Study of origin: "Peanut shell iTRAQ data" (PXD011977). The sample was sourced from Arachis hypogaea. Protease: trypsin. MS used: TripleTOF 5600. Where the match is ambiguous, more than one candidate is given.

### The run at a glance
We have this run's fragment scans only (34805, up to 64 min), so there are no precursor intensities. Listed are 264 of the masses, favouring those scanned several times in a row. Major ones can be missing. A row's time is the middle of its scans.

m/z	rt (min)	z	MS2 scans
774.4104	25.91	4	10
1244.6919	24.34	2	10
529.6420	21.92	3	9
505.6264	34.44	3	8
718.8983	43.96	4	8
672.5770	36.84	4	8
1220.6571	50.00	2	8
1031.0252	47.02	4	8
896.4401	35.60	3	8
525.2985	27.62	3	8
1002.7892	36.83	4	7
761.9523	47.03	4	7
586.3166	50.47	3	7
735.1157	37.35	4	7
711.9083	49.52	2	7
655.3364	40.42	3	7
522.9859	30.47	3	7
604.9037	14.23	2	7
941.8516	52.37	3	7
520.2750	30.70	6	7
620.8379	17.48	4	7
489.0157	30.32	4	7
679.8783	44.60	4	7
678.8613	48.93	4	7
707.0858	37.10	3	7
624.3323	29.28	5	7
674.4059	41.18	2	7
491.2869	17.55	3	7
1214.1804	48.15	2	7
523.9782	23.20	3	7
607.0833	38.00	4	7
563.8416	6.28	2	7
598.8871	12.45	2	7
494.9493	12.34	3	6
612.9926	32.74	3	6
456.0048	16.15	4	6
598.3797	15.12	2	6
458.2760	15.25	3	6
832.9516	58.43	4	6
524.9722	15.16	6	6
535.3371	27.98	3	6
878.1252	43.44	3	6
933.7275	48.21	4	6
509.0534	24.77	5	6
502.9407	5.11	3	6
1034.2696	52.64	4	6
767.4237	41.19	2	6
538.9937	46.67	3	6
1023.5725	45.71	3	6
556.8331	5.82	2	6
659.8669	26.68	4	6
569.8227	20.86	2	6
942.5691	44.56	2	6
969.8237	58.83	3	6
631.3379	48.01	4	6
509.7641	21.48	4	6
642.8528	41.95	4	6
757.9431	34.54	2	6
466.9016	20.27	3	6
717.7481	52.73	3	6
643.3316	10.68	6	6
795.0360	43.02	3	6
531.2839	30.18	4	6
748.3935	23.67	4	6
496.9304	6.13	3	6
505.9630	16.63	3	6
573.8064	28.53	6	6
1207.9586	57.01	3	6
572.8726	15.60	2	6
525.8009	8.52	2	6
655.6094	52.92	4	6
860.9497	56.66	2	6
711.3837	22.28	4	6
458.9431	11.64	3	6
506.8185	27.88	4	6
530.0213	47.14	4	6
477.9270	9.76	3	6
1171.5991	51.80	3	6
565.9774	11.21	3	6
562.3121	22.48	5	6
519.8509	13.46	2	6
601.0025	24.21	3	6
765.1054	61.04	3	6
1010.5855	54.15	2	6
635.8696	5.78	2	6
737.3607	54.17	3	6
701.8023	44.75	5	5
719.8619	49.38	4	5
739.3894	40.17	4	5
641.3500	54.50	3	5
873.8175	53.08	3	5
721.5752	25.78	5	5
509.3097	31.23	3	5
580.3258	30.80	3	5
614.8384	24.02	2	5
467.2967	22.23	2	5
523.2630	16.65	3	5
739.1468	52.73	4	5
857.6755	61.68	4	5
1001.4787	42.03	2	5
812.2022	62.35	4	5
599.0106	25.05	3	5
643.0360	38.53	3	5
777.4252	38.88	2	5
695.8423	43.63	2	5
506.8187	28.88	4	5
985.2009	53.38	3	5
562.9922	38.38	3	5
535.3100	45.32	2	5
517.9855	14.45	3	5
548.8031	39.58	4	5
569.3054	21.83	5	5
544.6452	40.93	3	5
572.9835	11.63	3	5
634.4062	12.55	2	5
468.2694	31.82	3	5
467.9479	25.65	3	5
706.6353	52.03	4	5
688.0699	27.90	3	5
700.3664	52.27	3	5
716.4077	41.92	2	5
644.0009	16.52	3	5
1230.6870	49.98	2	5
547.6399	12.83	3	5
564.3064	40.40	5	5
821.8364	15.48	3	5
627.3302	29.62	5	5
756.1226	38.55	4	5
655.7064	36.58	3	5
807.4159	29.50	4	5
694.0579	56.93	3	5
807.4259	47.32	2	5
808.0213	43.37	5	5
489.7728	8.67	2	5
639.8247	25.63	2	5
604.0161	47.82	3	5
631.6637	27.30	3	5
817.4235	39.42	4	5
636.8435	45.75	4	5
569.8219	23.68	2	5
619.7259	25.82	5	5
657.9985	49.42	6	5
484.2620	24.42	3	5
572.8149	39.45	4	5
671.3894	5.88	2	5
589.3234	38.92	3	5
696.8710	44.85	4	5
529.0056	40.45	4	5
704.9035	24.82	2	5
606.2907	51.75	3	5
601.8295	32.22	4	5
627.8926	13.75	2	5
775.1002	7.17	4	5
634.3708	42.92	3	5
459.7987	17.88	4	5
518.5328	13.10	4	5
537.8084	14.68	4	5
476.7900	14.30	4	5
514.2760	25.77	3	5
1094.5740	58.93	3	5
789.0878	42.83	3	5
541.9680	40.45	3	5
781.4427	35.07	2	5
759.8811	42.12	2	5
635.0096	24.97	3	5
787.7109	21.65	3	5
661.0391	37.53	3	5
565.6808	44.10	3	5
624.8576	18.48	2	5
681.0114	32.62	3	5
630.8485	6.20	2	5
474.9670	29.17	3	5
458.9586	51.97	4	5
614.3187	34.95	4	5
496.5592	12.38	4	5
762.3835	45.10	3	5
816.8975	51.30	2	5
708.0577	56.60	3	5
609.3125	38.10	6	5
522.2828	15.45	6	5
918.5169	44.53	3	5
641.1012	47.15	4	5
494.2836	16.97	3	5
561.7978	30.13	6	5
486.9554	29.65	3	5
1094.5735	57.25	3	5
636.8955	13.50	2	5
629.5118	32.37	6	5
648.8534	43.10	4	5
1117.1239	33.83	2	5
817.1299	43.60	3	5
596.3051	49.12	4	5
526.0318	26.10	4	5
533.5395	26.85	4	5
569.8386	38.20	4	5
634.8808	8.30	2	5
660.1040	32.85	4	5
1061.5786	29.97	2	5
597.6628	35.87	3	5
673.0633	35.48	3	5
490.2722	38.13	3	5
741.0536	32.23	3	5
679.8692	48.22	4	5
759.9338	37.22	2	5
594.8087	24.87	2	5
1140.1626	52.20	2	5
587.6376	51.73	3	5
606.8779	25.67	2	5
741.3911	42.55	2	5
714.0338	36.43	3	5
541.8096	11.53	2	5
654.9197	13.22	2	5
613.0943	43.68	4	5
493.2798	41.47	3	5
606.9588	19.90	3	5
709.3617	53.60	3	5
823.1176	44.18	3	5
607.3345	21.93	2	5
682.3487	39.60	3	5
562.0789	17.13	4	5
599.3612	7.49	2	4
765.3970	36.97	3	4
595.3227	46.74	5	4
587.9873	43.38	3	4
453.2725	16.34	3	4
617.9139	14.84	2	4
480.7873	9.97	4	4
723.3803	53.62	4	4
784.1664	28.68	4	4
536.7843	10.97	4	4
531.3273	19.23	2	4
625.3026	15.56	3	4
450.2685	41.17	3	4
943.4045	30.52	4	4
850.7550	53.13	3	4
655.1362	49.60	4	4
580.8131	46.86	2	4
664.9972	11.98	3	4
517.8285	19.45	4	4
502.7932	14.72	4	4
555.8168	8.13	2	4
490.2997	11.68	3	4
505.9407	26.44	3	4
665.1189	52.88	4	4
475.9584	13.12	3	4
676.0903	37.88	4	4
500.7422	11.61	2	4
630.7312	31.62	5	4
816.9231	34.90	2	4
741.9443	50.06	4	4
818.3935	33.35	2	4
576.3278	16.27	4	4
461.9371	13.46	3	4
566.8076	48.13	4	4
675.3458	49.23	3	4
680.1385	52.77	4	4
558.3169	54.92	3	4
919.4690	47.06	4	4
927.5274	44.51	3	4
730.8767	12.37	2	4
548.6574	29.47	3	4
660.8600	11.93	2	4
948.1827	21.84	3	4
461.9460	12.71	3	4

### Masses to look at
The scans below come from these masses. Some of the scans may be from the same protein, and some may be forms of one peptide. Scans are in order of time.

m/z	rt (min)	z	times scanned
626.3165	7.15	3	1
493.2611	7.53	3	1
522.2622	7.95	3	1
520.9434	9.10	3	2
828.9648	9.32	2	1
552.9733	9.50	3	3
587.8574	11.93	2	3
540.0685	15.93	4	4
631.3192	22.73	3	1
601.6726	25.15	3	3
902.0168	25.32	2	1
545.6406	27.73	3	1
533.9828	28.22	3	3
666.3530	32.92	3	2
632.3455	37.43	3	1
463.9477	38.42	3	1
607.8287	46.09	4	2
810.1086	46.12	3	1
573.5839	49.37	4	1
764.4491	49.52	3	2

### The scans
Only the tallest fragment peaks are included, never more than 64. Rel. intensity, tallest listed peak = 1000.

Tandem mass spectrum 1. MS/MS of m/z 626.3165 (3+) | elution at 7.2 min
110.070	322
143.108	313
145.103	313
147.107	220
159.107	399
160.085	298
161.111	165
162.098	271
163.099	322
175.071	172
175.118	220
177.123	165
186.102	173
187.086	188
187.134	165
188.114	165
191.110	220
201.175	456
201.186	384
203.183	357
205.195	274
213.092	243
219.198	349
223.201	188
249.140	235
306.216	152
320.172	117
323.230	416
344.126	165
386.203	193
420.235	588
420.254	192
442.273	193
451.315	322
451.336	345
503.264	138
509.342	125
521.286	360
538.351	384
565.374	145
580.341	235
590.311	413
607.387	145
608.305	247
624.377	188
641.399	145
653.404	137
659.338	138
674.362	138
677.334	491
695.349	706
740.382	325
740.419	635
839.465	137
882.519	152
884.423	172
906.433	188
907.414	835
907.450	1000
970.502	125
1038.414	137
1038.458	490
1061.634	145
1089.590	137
Best candidate: [iTRAQ8plex]-DTSSPDMVDSSK[iTRAQ8plex] (confident)
Source protein: Alpha-taxilin (Ahy_B09g099097, A0A444XSU0)
Fragment assignments: 907.414 b6, 695.349 b4, 740.419 y4, 420.235 b1, 677.334 b4-H2O, 1038.458 b7, 590.311 b3-H2O, 538.351 y2, 521.286 b2, 451.315 y1, 608.305 b3, 344.126 int(PDM), 503.264 b2-H2O, 839.465 y5, 970.502 y6

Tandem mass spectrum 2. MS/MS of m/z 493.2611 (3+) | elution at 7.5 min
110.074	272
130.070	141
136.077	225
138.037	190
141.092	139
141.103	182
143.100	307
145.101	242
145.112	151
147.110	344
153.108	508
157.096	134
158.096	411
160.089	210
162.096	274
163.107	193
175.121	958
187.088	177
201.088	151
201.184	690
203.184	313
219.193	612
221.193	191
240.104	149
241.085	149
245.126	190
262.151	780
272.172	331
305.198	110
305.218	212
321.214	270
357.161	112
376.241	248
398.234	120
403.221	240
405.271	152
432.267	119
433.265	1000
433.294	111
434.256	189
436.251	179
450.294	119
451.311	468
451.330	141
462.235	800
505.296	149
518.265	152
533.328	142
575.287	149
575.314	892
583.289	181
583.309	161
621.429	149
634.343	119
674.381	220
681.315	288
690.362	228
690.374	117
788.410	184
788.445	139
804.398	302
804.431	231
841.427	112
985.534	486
Best candidate: [iTRAQ8plex]-QQENVLAESR (confident)
Source protein: a variant or close relative of EF-hand domain-containing protein (Ahy_A07g034718, A0A445CCI8)
Fragment assignments: 433.265 b1, 175.121 y1, 575.314 y5, 462.235 y4, 262.151 y2, 804.431 b4, 674.381 y6, 245.126 y2-NH3, 405.271 a1, 533.328 a2, 690.374 b3

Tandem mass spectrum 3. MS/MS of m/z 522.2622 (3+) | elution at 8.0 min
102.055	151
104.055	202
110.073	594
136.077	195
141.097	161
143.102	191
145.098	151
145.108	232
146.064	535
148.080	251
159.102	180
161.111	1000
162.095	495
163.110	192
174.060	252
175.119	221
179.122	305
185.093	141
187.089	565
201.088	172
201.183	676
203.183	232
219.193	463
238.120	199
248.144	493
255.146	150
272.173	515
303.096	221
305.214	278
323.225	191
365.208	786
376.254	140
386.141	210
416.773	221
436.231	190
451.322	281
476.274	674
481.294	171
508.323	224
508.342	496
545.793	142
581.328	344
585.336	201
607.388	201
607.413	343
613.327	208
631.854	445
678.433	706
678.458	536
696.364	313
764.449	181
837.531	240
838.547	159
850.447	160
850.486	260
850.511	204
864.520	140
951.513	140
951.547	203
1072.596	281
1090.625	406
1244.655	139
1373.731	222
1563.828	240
Best candidate: [Acetyl]-METAEEQK[iTRAQ8plex]PR (confident)
Source protein: Thioredoxin domain-containing protein (Ahy_A10g050952, A0A445BAY6)
Fragment assignments: 146.064 a1, 272.173 y2, 631.854 y8 2+, 1090.625 y6, 581.328 y7 2+, 696.364 y9 2+, 1072.596 y6-H2O, 305.214 whole tag, 174.060 b1, 1373.731 y9-H2O, 175.119 y1, 303.096 b2, 416.773 y4 2+, 386.141 b3-H2O, 104.055 imm M, 481.294 y5 2+, 102.055 imm E, 255.146 y2-NH3

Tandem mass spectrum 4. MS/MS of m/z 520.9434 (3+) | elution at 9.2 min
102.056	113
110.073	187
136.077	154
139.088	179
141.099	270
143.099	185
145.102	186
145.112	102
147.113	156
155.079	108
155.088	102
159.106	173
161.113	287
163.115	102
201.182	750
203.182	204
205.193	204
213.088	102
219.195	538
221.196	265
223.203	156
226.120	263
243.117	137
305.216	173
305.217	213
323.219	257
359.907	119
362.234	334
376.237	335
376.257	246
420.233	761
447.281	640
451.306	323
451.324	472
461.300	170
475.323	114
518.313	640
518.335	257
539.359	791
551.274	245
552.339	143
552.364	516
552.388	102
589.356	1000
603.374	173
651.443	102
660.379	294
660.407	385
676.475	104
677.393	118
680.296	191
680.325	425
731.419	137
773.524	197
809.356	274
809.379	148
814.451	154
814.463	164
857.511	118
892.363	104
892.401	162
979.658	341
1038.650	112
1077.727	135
Best candidate: [iTRAQ8plex]-DMEETVTK[iTRAQ8plex] (fairly confident)
Source protein: WIT1/2 N-terminal helical bundle domain-containing protein (Ahy_A03g016214, A0A445E2K3)
Fragment assignments: 420.233 b1, 552.364 y2, 451.324 y1, 680.325 b3, 809.356 b4, 551.274 b2, 892.401 b5-H2O, 102.056 imm E, 651.443 y3

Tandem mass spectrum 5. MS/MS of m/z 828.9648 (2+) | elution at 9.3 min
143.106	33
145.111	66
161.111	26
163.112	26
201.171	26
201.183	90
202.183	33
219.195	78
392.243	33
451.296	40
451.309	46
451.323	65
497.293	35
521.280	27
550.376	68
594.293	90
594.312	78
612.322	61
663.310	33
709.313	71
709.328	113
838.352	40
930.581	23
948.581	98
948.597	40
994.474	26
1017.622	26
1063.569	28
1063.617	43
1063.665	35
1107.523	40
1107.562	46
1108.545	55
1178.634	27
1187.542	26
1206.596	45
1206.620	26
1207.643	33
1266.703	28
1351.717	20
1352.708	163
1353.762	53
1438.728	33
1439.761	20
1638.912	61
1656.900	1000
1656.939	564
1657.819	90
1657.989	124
Best candidate: [iTRAQ8plex]-SSDN[Deamidated]EGVIVK[iTRAQ8plex] (fairly confident)
Source protein: Allergen Ara h 1, clone P17 (P43237)
Fragment assignments: 709.328 b4, 594.312 b3, 550.376 y2, 451.323 y1, 1107.562 b8, 1063.617 y7, 948.597 y6, 392.243 b1, 1178.634 y8, 994.474 b7, 1206.620 b9, 930.581 y6-H2O

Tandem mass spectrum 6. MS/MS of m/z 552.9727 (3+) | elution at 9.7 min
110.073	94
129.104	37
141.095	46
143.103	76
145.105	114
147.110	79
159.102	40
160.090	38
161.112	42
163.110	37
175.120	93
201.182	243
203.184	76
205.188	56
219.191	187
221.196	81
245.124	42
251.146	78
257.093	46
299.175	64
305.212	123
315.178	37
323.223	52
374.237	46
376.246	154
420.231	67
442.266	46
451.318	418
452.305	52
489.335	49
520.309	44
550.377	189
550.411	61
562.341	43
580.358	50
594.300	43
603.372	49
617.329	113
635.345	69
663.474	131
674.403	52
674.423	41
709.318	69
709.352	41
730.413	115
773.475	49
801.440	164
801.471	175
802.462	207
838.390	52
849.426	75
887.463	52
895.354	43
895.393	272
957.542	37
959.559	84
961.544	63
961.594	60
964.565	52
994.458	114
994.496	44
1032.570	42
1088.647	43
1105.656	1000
The same neutral mass as scan 5, in a different charge state and at about the same time. The peaks in common include that scan's b3, b4, b7, y1 and y2.
Best candidate: [iTRAQ8plex]-SSDN[Deamidated]EGVIVK[iTRAQ8plex] (confident)
Source protein: Allergen Ara h 1, clone P17 (P43237)
Fragment assignments: 451.318 y1, 895.393 b6, 550.377 y2, 663.474 y3, 305.212 whole tag, 994.458 b7, 709.318 b4, 838.390 b5, 594.300 b3

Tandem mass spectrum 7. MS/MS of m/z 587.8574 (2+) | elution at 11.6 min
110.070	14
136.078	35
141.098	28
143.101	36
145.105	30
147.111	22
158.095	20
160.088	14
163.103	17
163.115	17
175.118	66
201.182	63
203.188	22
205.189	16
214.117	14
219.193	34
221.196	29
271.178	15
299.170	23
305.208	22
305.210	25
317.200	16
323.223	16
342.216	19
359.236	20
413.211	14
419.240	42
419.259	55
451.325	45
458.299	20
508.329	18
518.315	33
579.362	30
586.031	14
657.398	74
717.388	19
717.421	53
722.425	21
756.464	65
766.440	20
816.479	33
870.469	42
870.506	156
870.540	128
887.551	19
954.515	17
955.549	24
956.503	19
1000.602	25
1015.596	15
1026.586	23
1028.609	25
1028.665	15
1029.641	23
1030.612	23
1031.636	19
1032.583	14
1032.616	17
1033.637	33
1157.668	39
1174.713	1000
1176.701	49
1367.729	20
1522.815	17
Best candidate: [iTRAQ8plex]-NVAQVALR (tentative)
Source protein: NADP-dependent oxidoreductase domain-containing protein (Ahy_A05g022678, A0A445D194), if the peptide is right
Fragment assignments: 1174.713 parent, 870.506 b6-NH3, 657.398 y6, 175.118 y1, 756.464 y7, 419.259 b1, 717.421 b4, 518.315 b2, 816.479 b5, 305.210 whole tag, 1000.602 b7, 299.170 int(VAQ), 458.299 y4, 359.236 y3, 342.216 y3-NH3, 271.178 y2-NH3

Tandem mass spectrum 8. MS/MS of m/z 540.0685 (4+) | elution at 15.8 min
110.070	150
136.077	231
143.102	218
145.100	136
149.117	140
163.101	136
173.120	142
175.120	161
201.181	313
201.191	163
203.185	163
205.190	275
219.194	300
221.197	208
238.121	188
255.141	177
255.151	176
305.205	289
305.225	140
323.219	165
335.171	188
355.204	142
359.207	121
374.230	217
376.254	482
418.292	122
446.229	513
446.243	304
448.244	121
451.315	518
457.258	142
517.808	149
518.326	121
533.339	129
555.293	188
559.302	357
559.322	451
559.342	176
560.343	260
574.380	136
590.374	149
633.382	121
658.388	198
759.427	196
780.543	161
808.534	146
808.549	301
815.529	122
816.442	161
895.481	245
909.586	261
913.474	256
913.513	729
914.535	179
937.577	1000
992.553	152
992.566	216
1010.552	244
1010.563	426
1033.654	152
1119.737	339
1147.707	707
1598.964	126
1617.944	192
Best candidate: [iTRAQ8plex]-AK[iTRAQ8plex]EPLPPGTVLSSPR (confident)
Source protein: HMG-Y-related protein A (Ahy_A07g032173, A0A445C661)
Fragment assignments: 937.577 b3, 913.513 y9, 1147.707 b5, 446.229 y4, 376.254 b1, 559.322 y5, 1010.563 y10, 1119.737 a5, 808.549 b2, 909.586 a3, 658.388 y6, 759.427 y7, 255.141 y2-NH3, 175.120 y1, 780.543 a2, 816.442 y8, 992.553 y10-H2O, 457.258 y9 2+, 1598.964 b10, 359.207 y3

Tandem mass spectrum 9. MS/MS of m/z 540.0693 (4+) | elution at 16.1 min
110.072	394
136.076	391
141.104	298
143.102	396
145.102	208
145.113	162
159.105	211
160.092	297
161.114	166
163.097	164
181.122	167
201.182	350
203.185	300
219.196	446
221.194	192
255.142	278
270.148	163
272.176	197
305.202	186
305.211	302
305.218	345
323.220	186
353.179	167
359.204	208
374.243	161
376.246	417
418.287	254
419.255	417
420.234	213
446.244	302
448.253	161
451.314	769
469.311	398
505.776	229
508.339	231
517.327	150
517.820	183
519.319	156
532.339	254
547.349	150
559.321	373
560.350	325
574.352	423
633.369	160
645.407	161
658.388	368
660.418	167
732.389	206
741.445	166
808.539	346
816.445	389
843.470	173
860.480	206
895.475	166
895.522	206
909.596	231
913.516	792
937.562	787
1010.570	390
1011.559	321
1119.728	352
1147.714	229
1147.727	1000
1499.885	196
The same precursor as scan 8 and at about the same time. The peaks in common include scan 8's b2, b5, y3, y5, y6, y8, y9 and y10.
Best candidate: [iTRAQ8plex]-AK[iTRAQ8plex]EPLPPGTVLSSPR (confident)
Source protein: HMG-Y-related protein A (Ahy_A07g032173, A0A445C661)
Fragment assignments: 1147.727 b5, 913.516 y9, 376.246 b1, 1010.570 y10, 816.445 y8, 559.321 y5, 658.388 y6, 1119.728 a5, 808.539 b2, 305.211 whole tag, 446.244 y4, 255.142 y2-NH3, 909.596 a3, 505.776 y10 2+, 359.204 y3, 272.176 y2, 1499.885 b9, 517.820 b4 2+, 353.179 int(PPGT), 741.445 b9-H2O 2+, 448.253 y9-H2O 2+

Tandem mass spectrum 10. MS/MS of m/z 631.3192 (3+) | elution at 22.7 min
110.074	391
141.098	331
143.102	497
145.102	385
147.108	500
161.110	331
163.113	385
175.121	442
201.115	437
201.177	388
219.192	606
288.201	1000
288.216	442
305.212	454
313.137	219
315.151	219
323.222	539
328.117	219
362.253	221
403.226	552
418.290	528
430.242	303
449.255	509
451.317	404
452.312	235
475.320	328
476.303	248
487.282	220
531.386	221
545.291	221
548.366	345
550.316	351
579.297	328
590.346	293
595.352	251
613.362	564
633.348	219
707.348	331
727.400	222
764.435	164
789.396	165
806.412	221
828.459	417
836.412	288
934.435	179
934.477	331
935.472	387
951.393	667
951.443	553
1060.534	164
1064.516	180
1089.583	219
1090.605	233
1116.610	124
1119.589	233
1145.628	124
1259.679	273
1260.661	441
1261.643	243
Best candidate: [iTRAQ8plex]-GSEEEDITNPIN[Deamidated]LR (confident)
Source protein: Allergen Ara h 1, clone P17 (P43237)
Fragment assignments: 288.201 y2, 613.362 y5, 403.226 y3, 449.255 b2, 305.212 whole tag, 175.121 y1, 828.459 y7, 550.316 a3, 707.348 b4, 727.400 y6, 1064.516 b7

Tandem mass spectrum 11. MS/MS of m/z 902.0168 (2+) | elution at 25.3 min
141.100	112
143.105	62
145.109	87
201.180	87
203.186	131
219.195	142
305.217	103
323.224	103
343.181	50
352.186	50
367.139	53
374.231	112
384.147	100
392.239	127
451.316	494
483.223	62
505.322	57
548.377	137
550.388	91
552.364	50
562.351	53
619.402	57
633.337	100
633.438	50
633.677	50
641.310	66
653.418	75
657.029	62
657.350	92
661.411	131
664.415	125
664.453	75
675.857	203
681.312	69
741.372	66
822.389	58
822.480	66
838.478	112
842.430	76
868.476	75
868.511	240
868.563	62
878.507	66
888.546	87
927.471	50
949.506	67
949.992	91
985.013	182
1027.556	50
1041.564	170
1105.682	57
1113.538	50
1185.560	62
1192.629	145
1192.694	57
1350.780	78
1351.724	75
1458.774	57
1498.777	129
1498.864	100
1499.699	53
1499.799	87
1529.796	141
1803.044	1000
Best candidate: [iTRAQ8plex]-SLGVVQFDTTK[iTRAQ8plex] (confident)
Source protein: CTLH domain-containing protein (Ahy_A02g006296, A0A445E9T9)
Fragment assignments: 1803.044 parent, 451.316 y1, 661.411 b4, 392.239 b1, 888.546 b6, 653.418 y3, 505.322 b2, 562.351 b3, 552.364 y2

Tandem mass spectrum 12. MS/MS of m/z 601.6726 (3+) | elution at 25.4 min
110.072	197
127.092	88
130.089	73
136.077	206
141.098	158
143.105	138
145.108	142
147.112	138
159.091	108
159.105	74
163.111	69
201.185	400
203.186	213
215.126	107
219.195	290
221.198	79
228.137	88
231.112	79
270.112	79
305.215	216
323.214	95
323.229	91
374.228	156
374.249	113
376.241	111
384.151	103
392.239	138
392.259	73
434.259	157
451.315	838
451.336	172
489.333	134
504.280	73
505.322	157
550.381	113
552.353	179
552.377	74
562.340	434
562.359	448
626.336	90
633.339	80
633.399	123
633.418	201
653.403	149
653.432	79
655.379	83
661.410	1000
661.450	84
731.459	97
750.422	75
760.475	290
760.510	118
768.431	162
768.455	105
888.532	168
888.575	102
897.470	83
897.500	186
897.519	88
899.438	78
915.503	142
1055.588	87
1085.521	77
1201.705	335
Same neutral mass as scan 11, at another charge and at about the same time. The peaks in common include scan 11's b1, b2, b3, b4, b6, y1, y2 and y3.
Best candidate: [iTRAQ8plex]-SLGVVQFDTTK[iTRAQ8plex] (confident)
Source protein: CTLH domain-containing protein (Ahy_A02g006296, A0A445E9T9)
Fragment assignments: 661.410 b4, 451.315 y1, 562.340 b3, 760.475 b5, 633.418 a4, 552.353 y2, 888.532 b6, 768.431 y4, 505.322 b2, 653.403 y3, 915.503 y5, 392.239 b1, 750.422 y4-H2O

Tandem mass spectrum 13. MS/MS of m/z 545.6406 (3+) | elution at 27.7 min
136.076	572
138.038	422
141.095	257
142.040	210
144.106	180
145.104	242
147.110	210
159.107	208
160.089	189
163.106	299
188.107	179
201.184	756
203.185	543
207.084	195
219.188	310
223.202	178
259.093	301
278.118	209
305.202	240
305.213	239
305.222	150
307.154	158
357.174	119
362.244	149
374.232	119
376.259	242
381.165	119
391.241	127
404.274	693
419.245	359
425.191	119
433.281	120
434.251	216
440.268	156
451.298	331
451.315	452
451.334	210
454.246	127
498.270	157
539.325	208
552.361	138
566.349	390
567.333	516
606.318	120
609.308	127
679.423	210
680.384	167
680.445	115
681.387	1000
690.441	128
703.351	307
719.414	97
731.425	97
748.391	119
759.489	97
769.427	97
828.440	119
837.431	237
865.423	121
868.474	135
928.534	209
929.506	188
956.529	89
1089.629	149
Best candidate: [iTRAQ8plex]-VYNFQLDK[iTRAQ8plex] (fairly confident)
Source protein: Ubiquitin-like domain-containing protein (Ahy_B06g079786, A0A444YG33)
Fragment assignments: 681.387 b3, 404.274 b1, 136.076 imm Y, 567.333 b2, 451.315 y1, 566.349 y2, 305.213 whole tag, 679.423 y3, 357.174 int(QLD), 828.440 b4, 956.529 b5

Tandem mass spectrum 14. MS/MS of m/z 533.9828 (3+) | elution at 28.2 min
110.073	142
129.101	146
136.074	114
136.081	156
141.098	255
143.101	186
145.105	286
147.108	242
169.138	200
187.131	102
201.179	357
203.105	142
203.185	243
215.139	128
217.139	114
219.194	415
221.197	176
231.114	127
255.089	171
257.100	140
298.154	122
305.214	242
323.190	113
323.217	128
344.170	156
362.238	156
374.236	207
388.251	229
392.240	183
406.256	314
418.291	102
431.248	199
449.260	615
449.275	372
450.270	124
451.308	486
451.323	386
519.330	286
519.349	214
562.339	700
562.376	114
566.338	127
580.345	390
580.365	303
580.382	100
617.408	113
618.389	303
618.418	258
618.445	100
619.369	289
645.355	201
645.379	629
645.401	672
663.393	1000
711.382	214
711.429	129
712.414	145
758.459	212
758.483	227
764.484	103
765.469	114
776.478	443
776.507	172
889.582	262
Best candidate: [iTRAQ8plex]-SGITIIMEK[iTRAQ8plex] (confident)
Source protein: Glucose-1-phosphate adenylyltransferase (Ahy_A03g016516, A0A445E3G2)
Fragment assignments: 663.393 b4, 562.339 b3, 645.379 b4-H2O, 449.260 b2, 776.478 b5, 451.323 y1, 580.365 y2, 889.582 b6, 758.483 b5-H2O, 431.248 b2-H2O, 392.240 b1

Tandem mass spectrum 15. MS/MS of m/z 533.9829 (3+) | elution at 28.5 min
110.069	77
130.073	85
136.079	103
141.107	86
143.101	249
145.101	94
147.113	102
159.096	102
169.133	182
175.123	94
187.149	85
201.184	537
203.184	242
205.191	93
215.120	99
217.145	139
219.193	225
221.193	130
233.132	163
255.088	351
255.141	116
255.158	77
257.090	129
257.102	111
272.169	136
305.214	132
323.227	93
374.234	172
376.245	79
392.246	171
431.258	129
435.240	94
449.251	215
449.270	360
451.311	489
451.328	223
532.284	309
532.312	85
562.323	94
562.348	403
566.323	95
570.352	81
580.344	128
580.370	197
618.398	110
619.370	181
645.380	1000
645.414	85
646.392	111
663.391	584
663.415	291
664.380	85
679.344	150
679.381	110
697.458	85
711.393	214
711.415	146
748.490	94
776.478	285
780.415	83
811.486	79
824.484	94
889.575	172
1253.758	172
The same precursor as scan 14 and at about the same time. Recurring here: scan 14's b1, b2, b3, b4, b5, b6 and y2.
Best candidate: [iTRAQ8plex]-SGITIIMEK[iTRAQ8plex] (confident)
Source protein: Glucose-1-phosphate adenylyltransferase (Ahy_A03g016516, A0A445E3G2)
Fragment assignments: 645.380 b4-H2O, 663.391 b4, 451.311 y1, 562.348 b3, 449.270 b2, 776.478 b5, 711.393 y3, 580.370 y2, 889.575 b6, 392.246 b1, 305.214 whole tag, 431.258 b2-H2O, 748.490 a5, 824.484 y4

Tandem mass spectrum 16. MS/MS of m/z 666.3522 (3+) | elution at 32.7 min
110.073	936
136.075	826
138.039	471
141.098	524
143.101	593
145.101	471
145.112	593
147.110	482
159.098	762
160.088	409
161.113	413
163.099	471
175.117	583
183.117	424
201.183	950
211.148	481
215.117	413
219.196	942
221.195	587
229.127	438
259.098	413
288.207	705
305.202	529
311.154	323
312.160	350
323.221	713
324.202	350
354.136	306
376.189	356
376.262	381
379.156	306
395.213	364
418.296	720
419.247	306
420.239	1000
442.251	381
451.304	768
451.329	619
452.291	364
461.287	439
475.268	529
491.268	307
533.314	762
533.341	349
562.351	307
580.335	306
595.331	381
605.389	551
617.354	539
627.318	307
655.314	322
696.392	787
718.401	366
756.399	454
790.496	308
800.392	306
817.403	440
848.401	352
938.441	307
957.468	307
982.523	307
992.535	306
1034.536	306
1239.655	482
Best candidate: [iTRAQ8plex]-DLYINSAVQVDVSGGR (fairly confident)
Source protein: 40S ribosomal protein S7 (Ahy_A05g023014, A0A445D2N6)
Fragment assignments: 420.239 b1, 136.075 imm Y, 696.392 b3, 533.314 b2, 175.117 y1, 475.268 y5, 817.403 y8, 229.127 y5-H2O 2+, 215.117 y2-NH3, 376.189 y4, 800.392 y8-NH3, 992.535 b6-H2O

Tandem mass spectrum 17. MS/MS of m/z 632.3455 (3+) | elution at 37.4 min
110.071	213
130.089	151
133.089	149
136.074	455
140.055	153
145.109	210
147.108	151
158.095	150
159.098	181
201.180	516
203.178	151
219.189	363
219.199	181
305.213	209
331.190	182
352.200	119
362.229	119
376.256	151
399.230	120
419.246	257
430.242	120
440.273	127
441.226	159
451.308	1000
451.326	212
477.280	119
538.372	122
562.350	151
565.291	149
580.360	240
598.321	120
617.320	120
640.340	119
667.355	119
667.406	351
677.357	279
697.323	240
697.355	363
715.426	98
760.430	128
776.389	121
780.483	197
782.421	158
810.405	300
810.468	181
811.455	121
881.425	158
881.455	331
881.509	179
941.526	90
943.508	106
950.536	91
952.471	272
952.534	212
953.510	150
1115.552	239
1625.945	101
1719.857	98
Best candidate: [iTRAQ8plex]-GYDGLAAYLSEK[iTRAQ8plex] (confident)
Source protein: CG-1 domain-containing protein (Ahy_Scaffold6g108148, A0A444WPP0)
Fragment assignments: 136.074 imm Y, 697.355 b4, 667.406 y3, 881.455 b6, 677.357 y10-NH3 2+, 419.246 y9 3+, 580.360 y2, 1115.552 b8, 451.326 y1, 305.213 whole tag, 780.483 y4, 562.350 y2-H2O, 362.229 b1

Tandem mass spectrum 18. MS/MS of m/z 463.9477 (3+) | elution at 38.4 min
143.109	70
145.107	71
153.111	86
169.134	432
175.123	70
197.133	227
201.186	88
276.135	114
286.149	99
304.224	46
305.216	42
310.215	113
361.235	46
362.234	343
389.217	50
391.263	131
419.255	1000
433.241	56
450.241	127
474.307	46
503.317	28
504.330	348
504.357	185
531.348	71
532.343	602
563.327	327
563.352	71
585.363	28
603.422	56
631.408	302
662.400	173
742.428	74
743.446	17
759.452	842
Best candidate: [iTRAQ8plex]-GGIVPVLFQR (confident)
Source protein: Expansin (Ahy_B06g079799, A0A444YG98)
Fragment assignments: 419.255 b2, 759.452 y6, 532.343 b3, 362.234 b1, 563.327 y4, 631.408 b4, 662.400 y5, 391.263 a2, 450.241 y3, 276.135 int(FQ), 286.149 y2-NH3, 742.428 y6-NH3, 389.217 int(LFQ)

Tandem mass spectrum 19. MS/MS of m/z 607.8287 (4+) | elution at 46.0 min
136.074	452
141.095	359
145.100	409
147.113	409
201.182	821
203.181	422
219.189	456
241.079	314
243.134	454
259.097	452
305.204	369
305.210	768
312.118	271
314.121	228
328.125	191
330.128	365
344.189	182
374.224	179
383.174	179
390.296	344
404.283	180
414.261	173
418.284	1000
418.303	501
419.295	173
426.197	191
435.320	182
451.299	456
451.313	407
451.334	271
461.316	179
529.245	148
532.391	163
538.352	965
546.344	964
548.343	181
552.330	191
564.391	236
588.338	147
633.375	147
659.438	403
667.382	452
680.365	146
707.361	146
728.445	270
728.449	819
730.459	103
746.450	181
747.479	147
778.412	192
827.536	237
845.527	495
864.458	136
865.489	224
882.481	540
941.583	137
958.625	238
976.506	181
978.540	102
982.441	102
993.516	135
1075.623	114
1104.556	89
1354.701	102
Best candidate: [iTRAQ8plex]-LQLSVLEEAMQSQESK[iTRAQ8plex] (confident)
Source protein: a variant or close relative of WIT1/2 N-terminal helical bundle domain-containing protein (Ahy_A03g016214, A0A445E2K3)
Fragment assignments: 538.352 y2, 728.449 b4-H2O, 305.210 whole tag, 882.481 y5, 418.303 b1, 845.527 b5, 667.382 y3, 451.313 y1, 659.438 b3, 330.128 int(EEA), 390.296 a1, 312.118 int(EEA-H2O), 958.625 b6, 827.536 b5-H2O, 778.412 y4-NH3, 941.583 b6-NH3, 864.458 y5-H2O, 993.516 y6-NH3

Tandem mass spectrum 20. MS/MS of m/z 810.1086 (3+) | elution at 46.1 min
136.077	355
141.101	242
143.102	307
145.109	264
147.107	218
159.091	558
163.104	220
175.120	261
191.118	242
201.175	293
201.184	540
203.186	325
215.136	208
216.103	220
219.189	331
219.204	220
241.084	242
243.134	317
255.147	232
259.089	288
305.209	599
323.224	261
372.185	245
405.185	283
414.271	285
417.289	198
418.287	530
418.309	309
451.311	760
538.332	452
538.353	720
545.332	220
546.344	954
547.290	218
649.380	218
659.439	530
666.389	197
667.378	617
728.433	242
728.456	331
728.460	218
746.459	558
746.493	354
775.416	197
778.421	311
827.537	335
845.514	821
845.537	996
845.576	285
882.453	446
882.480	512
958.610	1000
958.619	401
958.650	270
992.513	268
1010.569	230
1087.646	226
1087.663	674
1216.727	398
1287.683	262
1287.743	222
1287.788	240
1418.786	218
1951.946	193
Same neutral mass as scan 19, in a different charge state and at about the same time. Recurring here: that scan's b3, b5, b6, y1, y2 and y5.
Best candidate: [iTRAQ8plex]-LQLSVLEEAMQSQESK[iTRAQ8plex] (confident)
Source protein: a variant or close relative of WIT1/2 N-terminal helical bundle domain-containing protein (Ahy_A03g016214, A0A445E2K3)
Fragment assignments: 845.537 b5, 451.311 y1, 538.353 y2, 1087.663 b7, 746.459 b4, 659.439 b3, 882.480 y5, 958.619 b6, 827.537 b5-H2O, 778.421 y4-NH3, 1287.743 b9, 728.460 b4-H2O, 649.380 y3-H2O, 1418.786 b10

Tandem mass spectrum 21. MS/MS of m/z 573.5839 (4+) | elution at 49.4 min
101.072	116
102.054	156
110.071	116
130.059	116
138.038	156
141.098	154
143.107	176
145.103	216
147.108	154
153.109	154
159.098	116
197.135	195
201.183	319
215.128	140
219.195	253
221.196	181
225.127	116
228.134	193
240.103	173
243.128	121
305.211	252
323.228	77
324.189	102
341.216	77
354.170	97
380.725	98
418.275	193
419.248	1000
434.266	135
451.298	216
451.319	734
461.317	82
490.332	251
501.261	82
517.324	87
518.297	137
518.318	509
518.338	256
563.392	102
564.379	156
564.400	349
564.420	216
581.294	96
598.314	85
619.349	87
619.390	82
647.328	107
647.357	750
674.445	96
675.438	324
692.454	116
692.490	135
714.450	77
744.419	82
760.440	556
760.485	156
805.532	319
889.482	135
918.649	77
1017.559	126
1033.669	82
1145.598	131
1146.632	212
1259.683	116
Best candidate: [iTRAQ8plex]-NVELEQELNLLQLK[iTRAQ8plex] (confident)
Source protein: WIT1/2 N-terminal helical bundle domain-containing protein (Ahy_A03g016214, A0A445E2K3)
Fragment assignments: 419.248 b1, 647.357 b3, 451.319 y1, 760.440 b4, 518.318 b2, 564.400 y2, 675.438 y3-NH3, 805.532 y4, 305.211 whole tag, 490.332 a2, 451.298 y5-NH3 2+, 102.054 imm E, 889.482 b5, 1017.559 b6, 1259.683 b8, 692.454 y3, 674.445 y3-H2O, 341.216 int(LNL)

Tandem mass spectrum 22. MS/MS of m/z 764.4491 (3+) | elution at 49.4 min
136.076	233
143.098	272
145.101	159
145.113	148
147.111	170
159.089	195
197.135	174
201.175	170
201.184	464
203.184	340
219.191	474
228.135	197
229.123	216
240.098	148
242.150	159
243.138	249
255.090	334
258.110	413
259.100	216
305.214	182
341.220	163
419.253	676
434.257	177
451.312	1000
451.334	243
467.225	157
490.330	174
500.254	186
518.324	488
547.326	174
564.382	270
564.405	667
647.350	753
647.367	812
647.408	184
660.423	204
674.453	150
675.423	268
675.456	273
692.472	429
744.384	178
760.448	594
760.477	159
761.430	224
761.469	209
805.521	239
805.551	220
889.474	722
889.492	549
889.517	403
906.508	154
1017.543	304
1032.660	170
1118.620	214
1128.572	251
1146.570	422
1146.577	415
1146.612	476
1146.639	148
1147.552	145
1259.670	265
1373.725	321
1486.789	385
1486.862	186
The same neutral mass as scan 21, at another charge and at about the same time. Recurring here: scan 21's b3, b4, b5, b6, b8, y1, y2 and y4.
Best candidate: [iTRAQ8plex]-NVELEQELNLLQLK[iTRAQ8plex] (confident)
Source protein: WIT1/2 N-terminal helical bundle domain-containing protein (Ahy_A03g016214, A0A445E2K3)
Fragment assignments: 451.312 y1, 647.367 b3, 419.253 b1, 564.405 y2, 760.448 b4, 889.492 b5, 518.324 b2, 692.472 y3, 1146.577 b7, 1486.789 b10, 1373.725 b9, 1017.543 b6, 675.423 y3-NH3, 1259.670 b8, 1128.572 b7-H2O, 805.551 y4, 228.135 int(LN), 305.214 whole tag, 490.330 a2, 1032.660 y6, 242.150 int(LQ)

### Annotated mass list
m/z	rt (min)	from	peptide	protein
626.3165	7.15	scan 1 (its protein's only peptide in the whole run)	[iTRAQ8plex]-DTSSPDMVDSSK[iTRAQ8plex]	Alpha-taxilin (A0A444XSU0) (rests on one peptide)
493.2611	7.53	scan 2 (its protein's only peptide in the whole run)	[iTRAQ8plex]-QQENVLAESR	a variant or close relative of EF-hand domain-containing protein (A0A445CCI8) (rests on one peptide)
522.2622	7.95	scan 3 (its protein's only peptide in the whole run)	[Acetyl]-METAEEQK[iTRAQ8plex]PR	Thioredoxin domain-containing protein (A0A445BAY6) (rests on one peptide)
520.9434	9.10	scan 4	[iTRAQ8plex]-DMEETVTK[iTRAQ8plex]	WIT1/2 N-terminal helical bundle domain-containing protein (A0A445E2K3)
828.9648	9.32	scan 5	[iTRAQ8plex]-SSDN[Deamidated]EGVIVK[iTRAQ8plex]	Allergen Ara h 1, clone P17 (P43237)
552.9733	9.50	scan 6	[iTRAQ8plex]-SSDN[Deamidated]EGVIVK[iTRAQ8plex]	Allergen Ara h 1, clone P17 (P43237)
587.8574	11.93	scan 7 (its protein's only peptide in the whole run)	[iTRAQ8plex]-NVAQVALR (uncertain)	NADP-dependent oxidoreductase domain-containing protein (A0A445D194), if the peptide is right (rests on one peptide)
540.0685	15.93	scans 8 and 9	[iTRAQ8plex]-AK[iTRAQ8plex]EPLPPGTVLSSPR	HMG-Y-related protein A (A0A445C661)
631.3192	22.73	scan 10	[iTRAQ8plex]-GSEEEDITNPIN[Deamidated]LR	Allergen Ara h 1, clone P17 (P43237)
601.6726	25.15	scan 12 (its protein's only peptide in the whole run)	[iTRAQ8plex]-SLGVVQFDTTK[iTRAQ8plex]	CTLH domain-containing protein (A0A445E9T9) (rests on one peptide)
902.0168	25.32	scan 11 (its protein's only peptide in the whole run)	[iTRAQ8plex]-SLGVVQFDTTK[iTRAQ8plex]	CTLH domain-containing protein (A0A445E9T9) (rests on one peptide)
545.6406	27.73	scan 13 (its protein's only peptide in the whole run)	[iTRAQ8plex]-VYNFQLDK[iTRAQ8plex]	Ubiquitin-like domain-containing protein (A0A444YG33) (rests on one peptide)
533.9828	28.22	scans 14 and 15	[iTRAQ8plex]-SGITIIMEK[iTRAQ8plex]	Glucose-1-phosphate adenylyltransferase (A0A445E3G2)
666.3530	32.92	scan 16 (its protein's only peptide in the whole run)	[iTRAQ8plex]-DLYINSAVQVDVSGGR	40S ribosomal protein S7 (A0A445D2N6) (rests on one peptide)
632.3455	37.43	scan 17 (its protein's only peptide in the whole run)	[iTRAQ8plex]-GYDGLAAYLSEK[iTRAQ8plex]	CG-1 domain-containing protein (A0A444WPP0) (rests on one peptide)
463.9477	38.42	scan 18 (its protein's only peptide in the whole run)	[iTRAQ8plex]-GGIVPVLFQR	Expansin (A0A444YG98) (rests on one peptide)
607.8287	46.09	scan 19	[iTRAQ8plex]-LQLSVLEEAMQSQESK[iTRAQ8plex]	a variant or close relative of WIT1/2 N-terminal helical bundle domain-containing protein (A0A445E2K3)
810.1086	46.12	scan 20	[iTRAQ8plex]-LQLSVLEEAMQSQESK[iTRAQ8plex]	a variant or close relative of WIT1/2 N-terminal helical bundle domain-containing protein (A0A445E2K3)
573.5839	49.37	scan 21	[iTRAQ8plex]-NVELEQELNLLQLK[iTRAQ8plex]	WIT1/2 N-terminal helical bundle domain-containing protein (A0A445E2K3)
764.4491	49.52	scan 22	[iTRAQ8plex]-NVELEQELNLLQLK[iTRAQ8plex]	WIT1/2 N-terminal helical bundle domain-containing protein (A0A445E2K3)

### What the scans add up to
- Scans 4, 19, 20, 21 and 22: 3 peptides of WIT1/2 N-terminal helical bundle domain-containing protein (Ahy_A03g016214, A0A445E2K3) or of its close relatives.
- Scans 5, 6 and 10: 2 peptides of Allergen Ara h 1, clone P17 (P43237). These scans cover residues 351-360 and 380-393 of its 614 residues.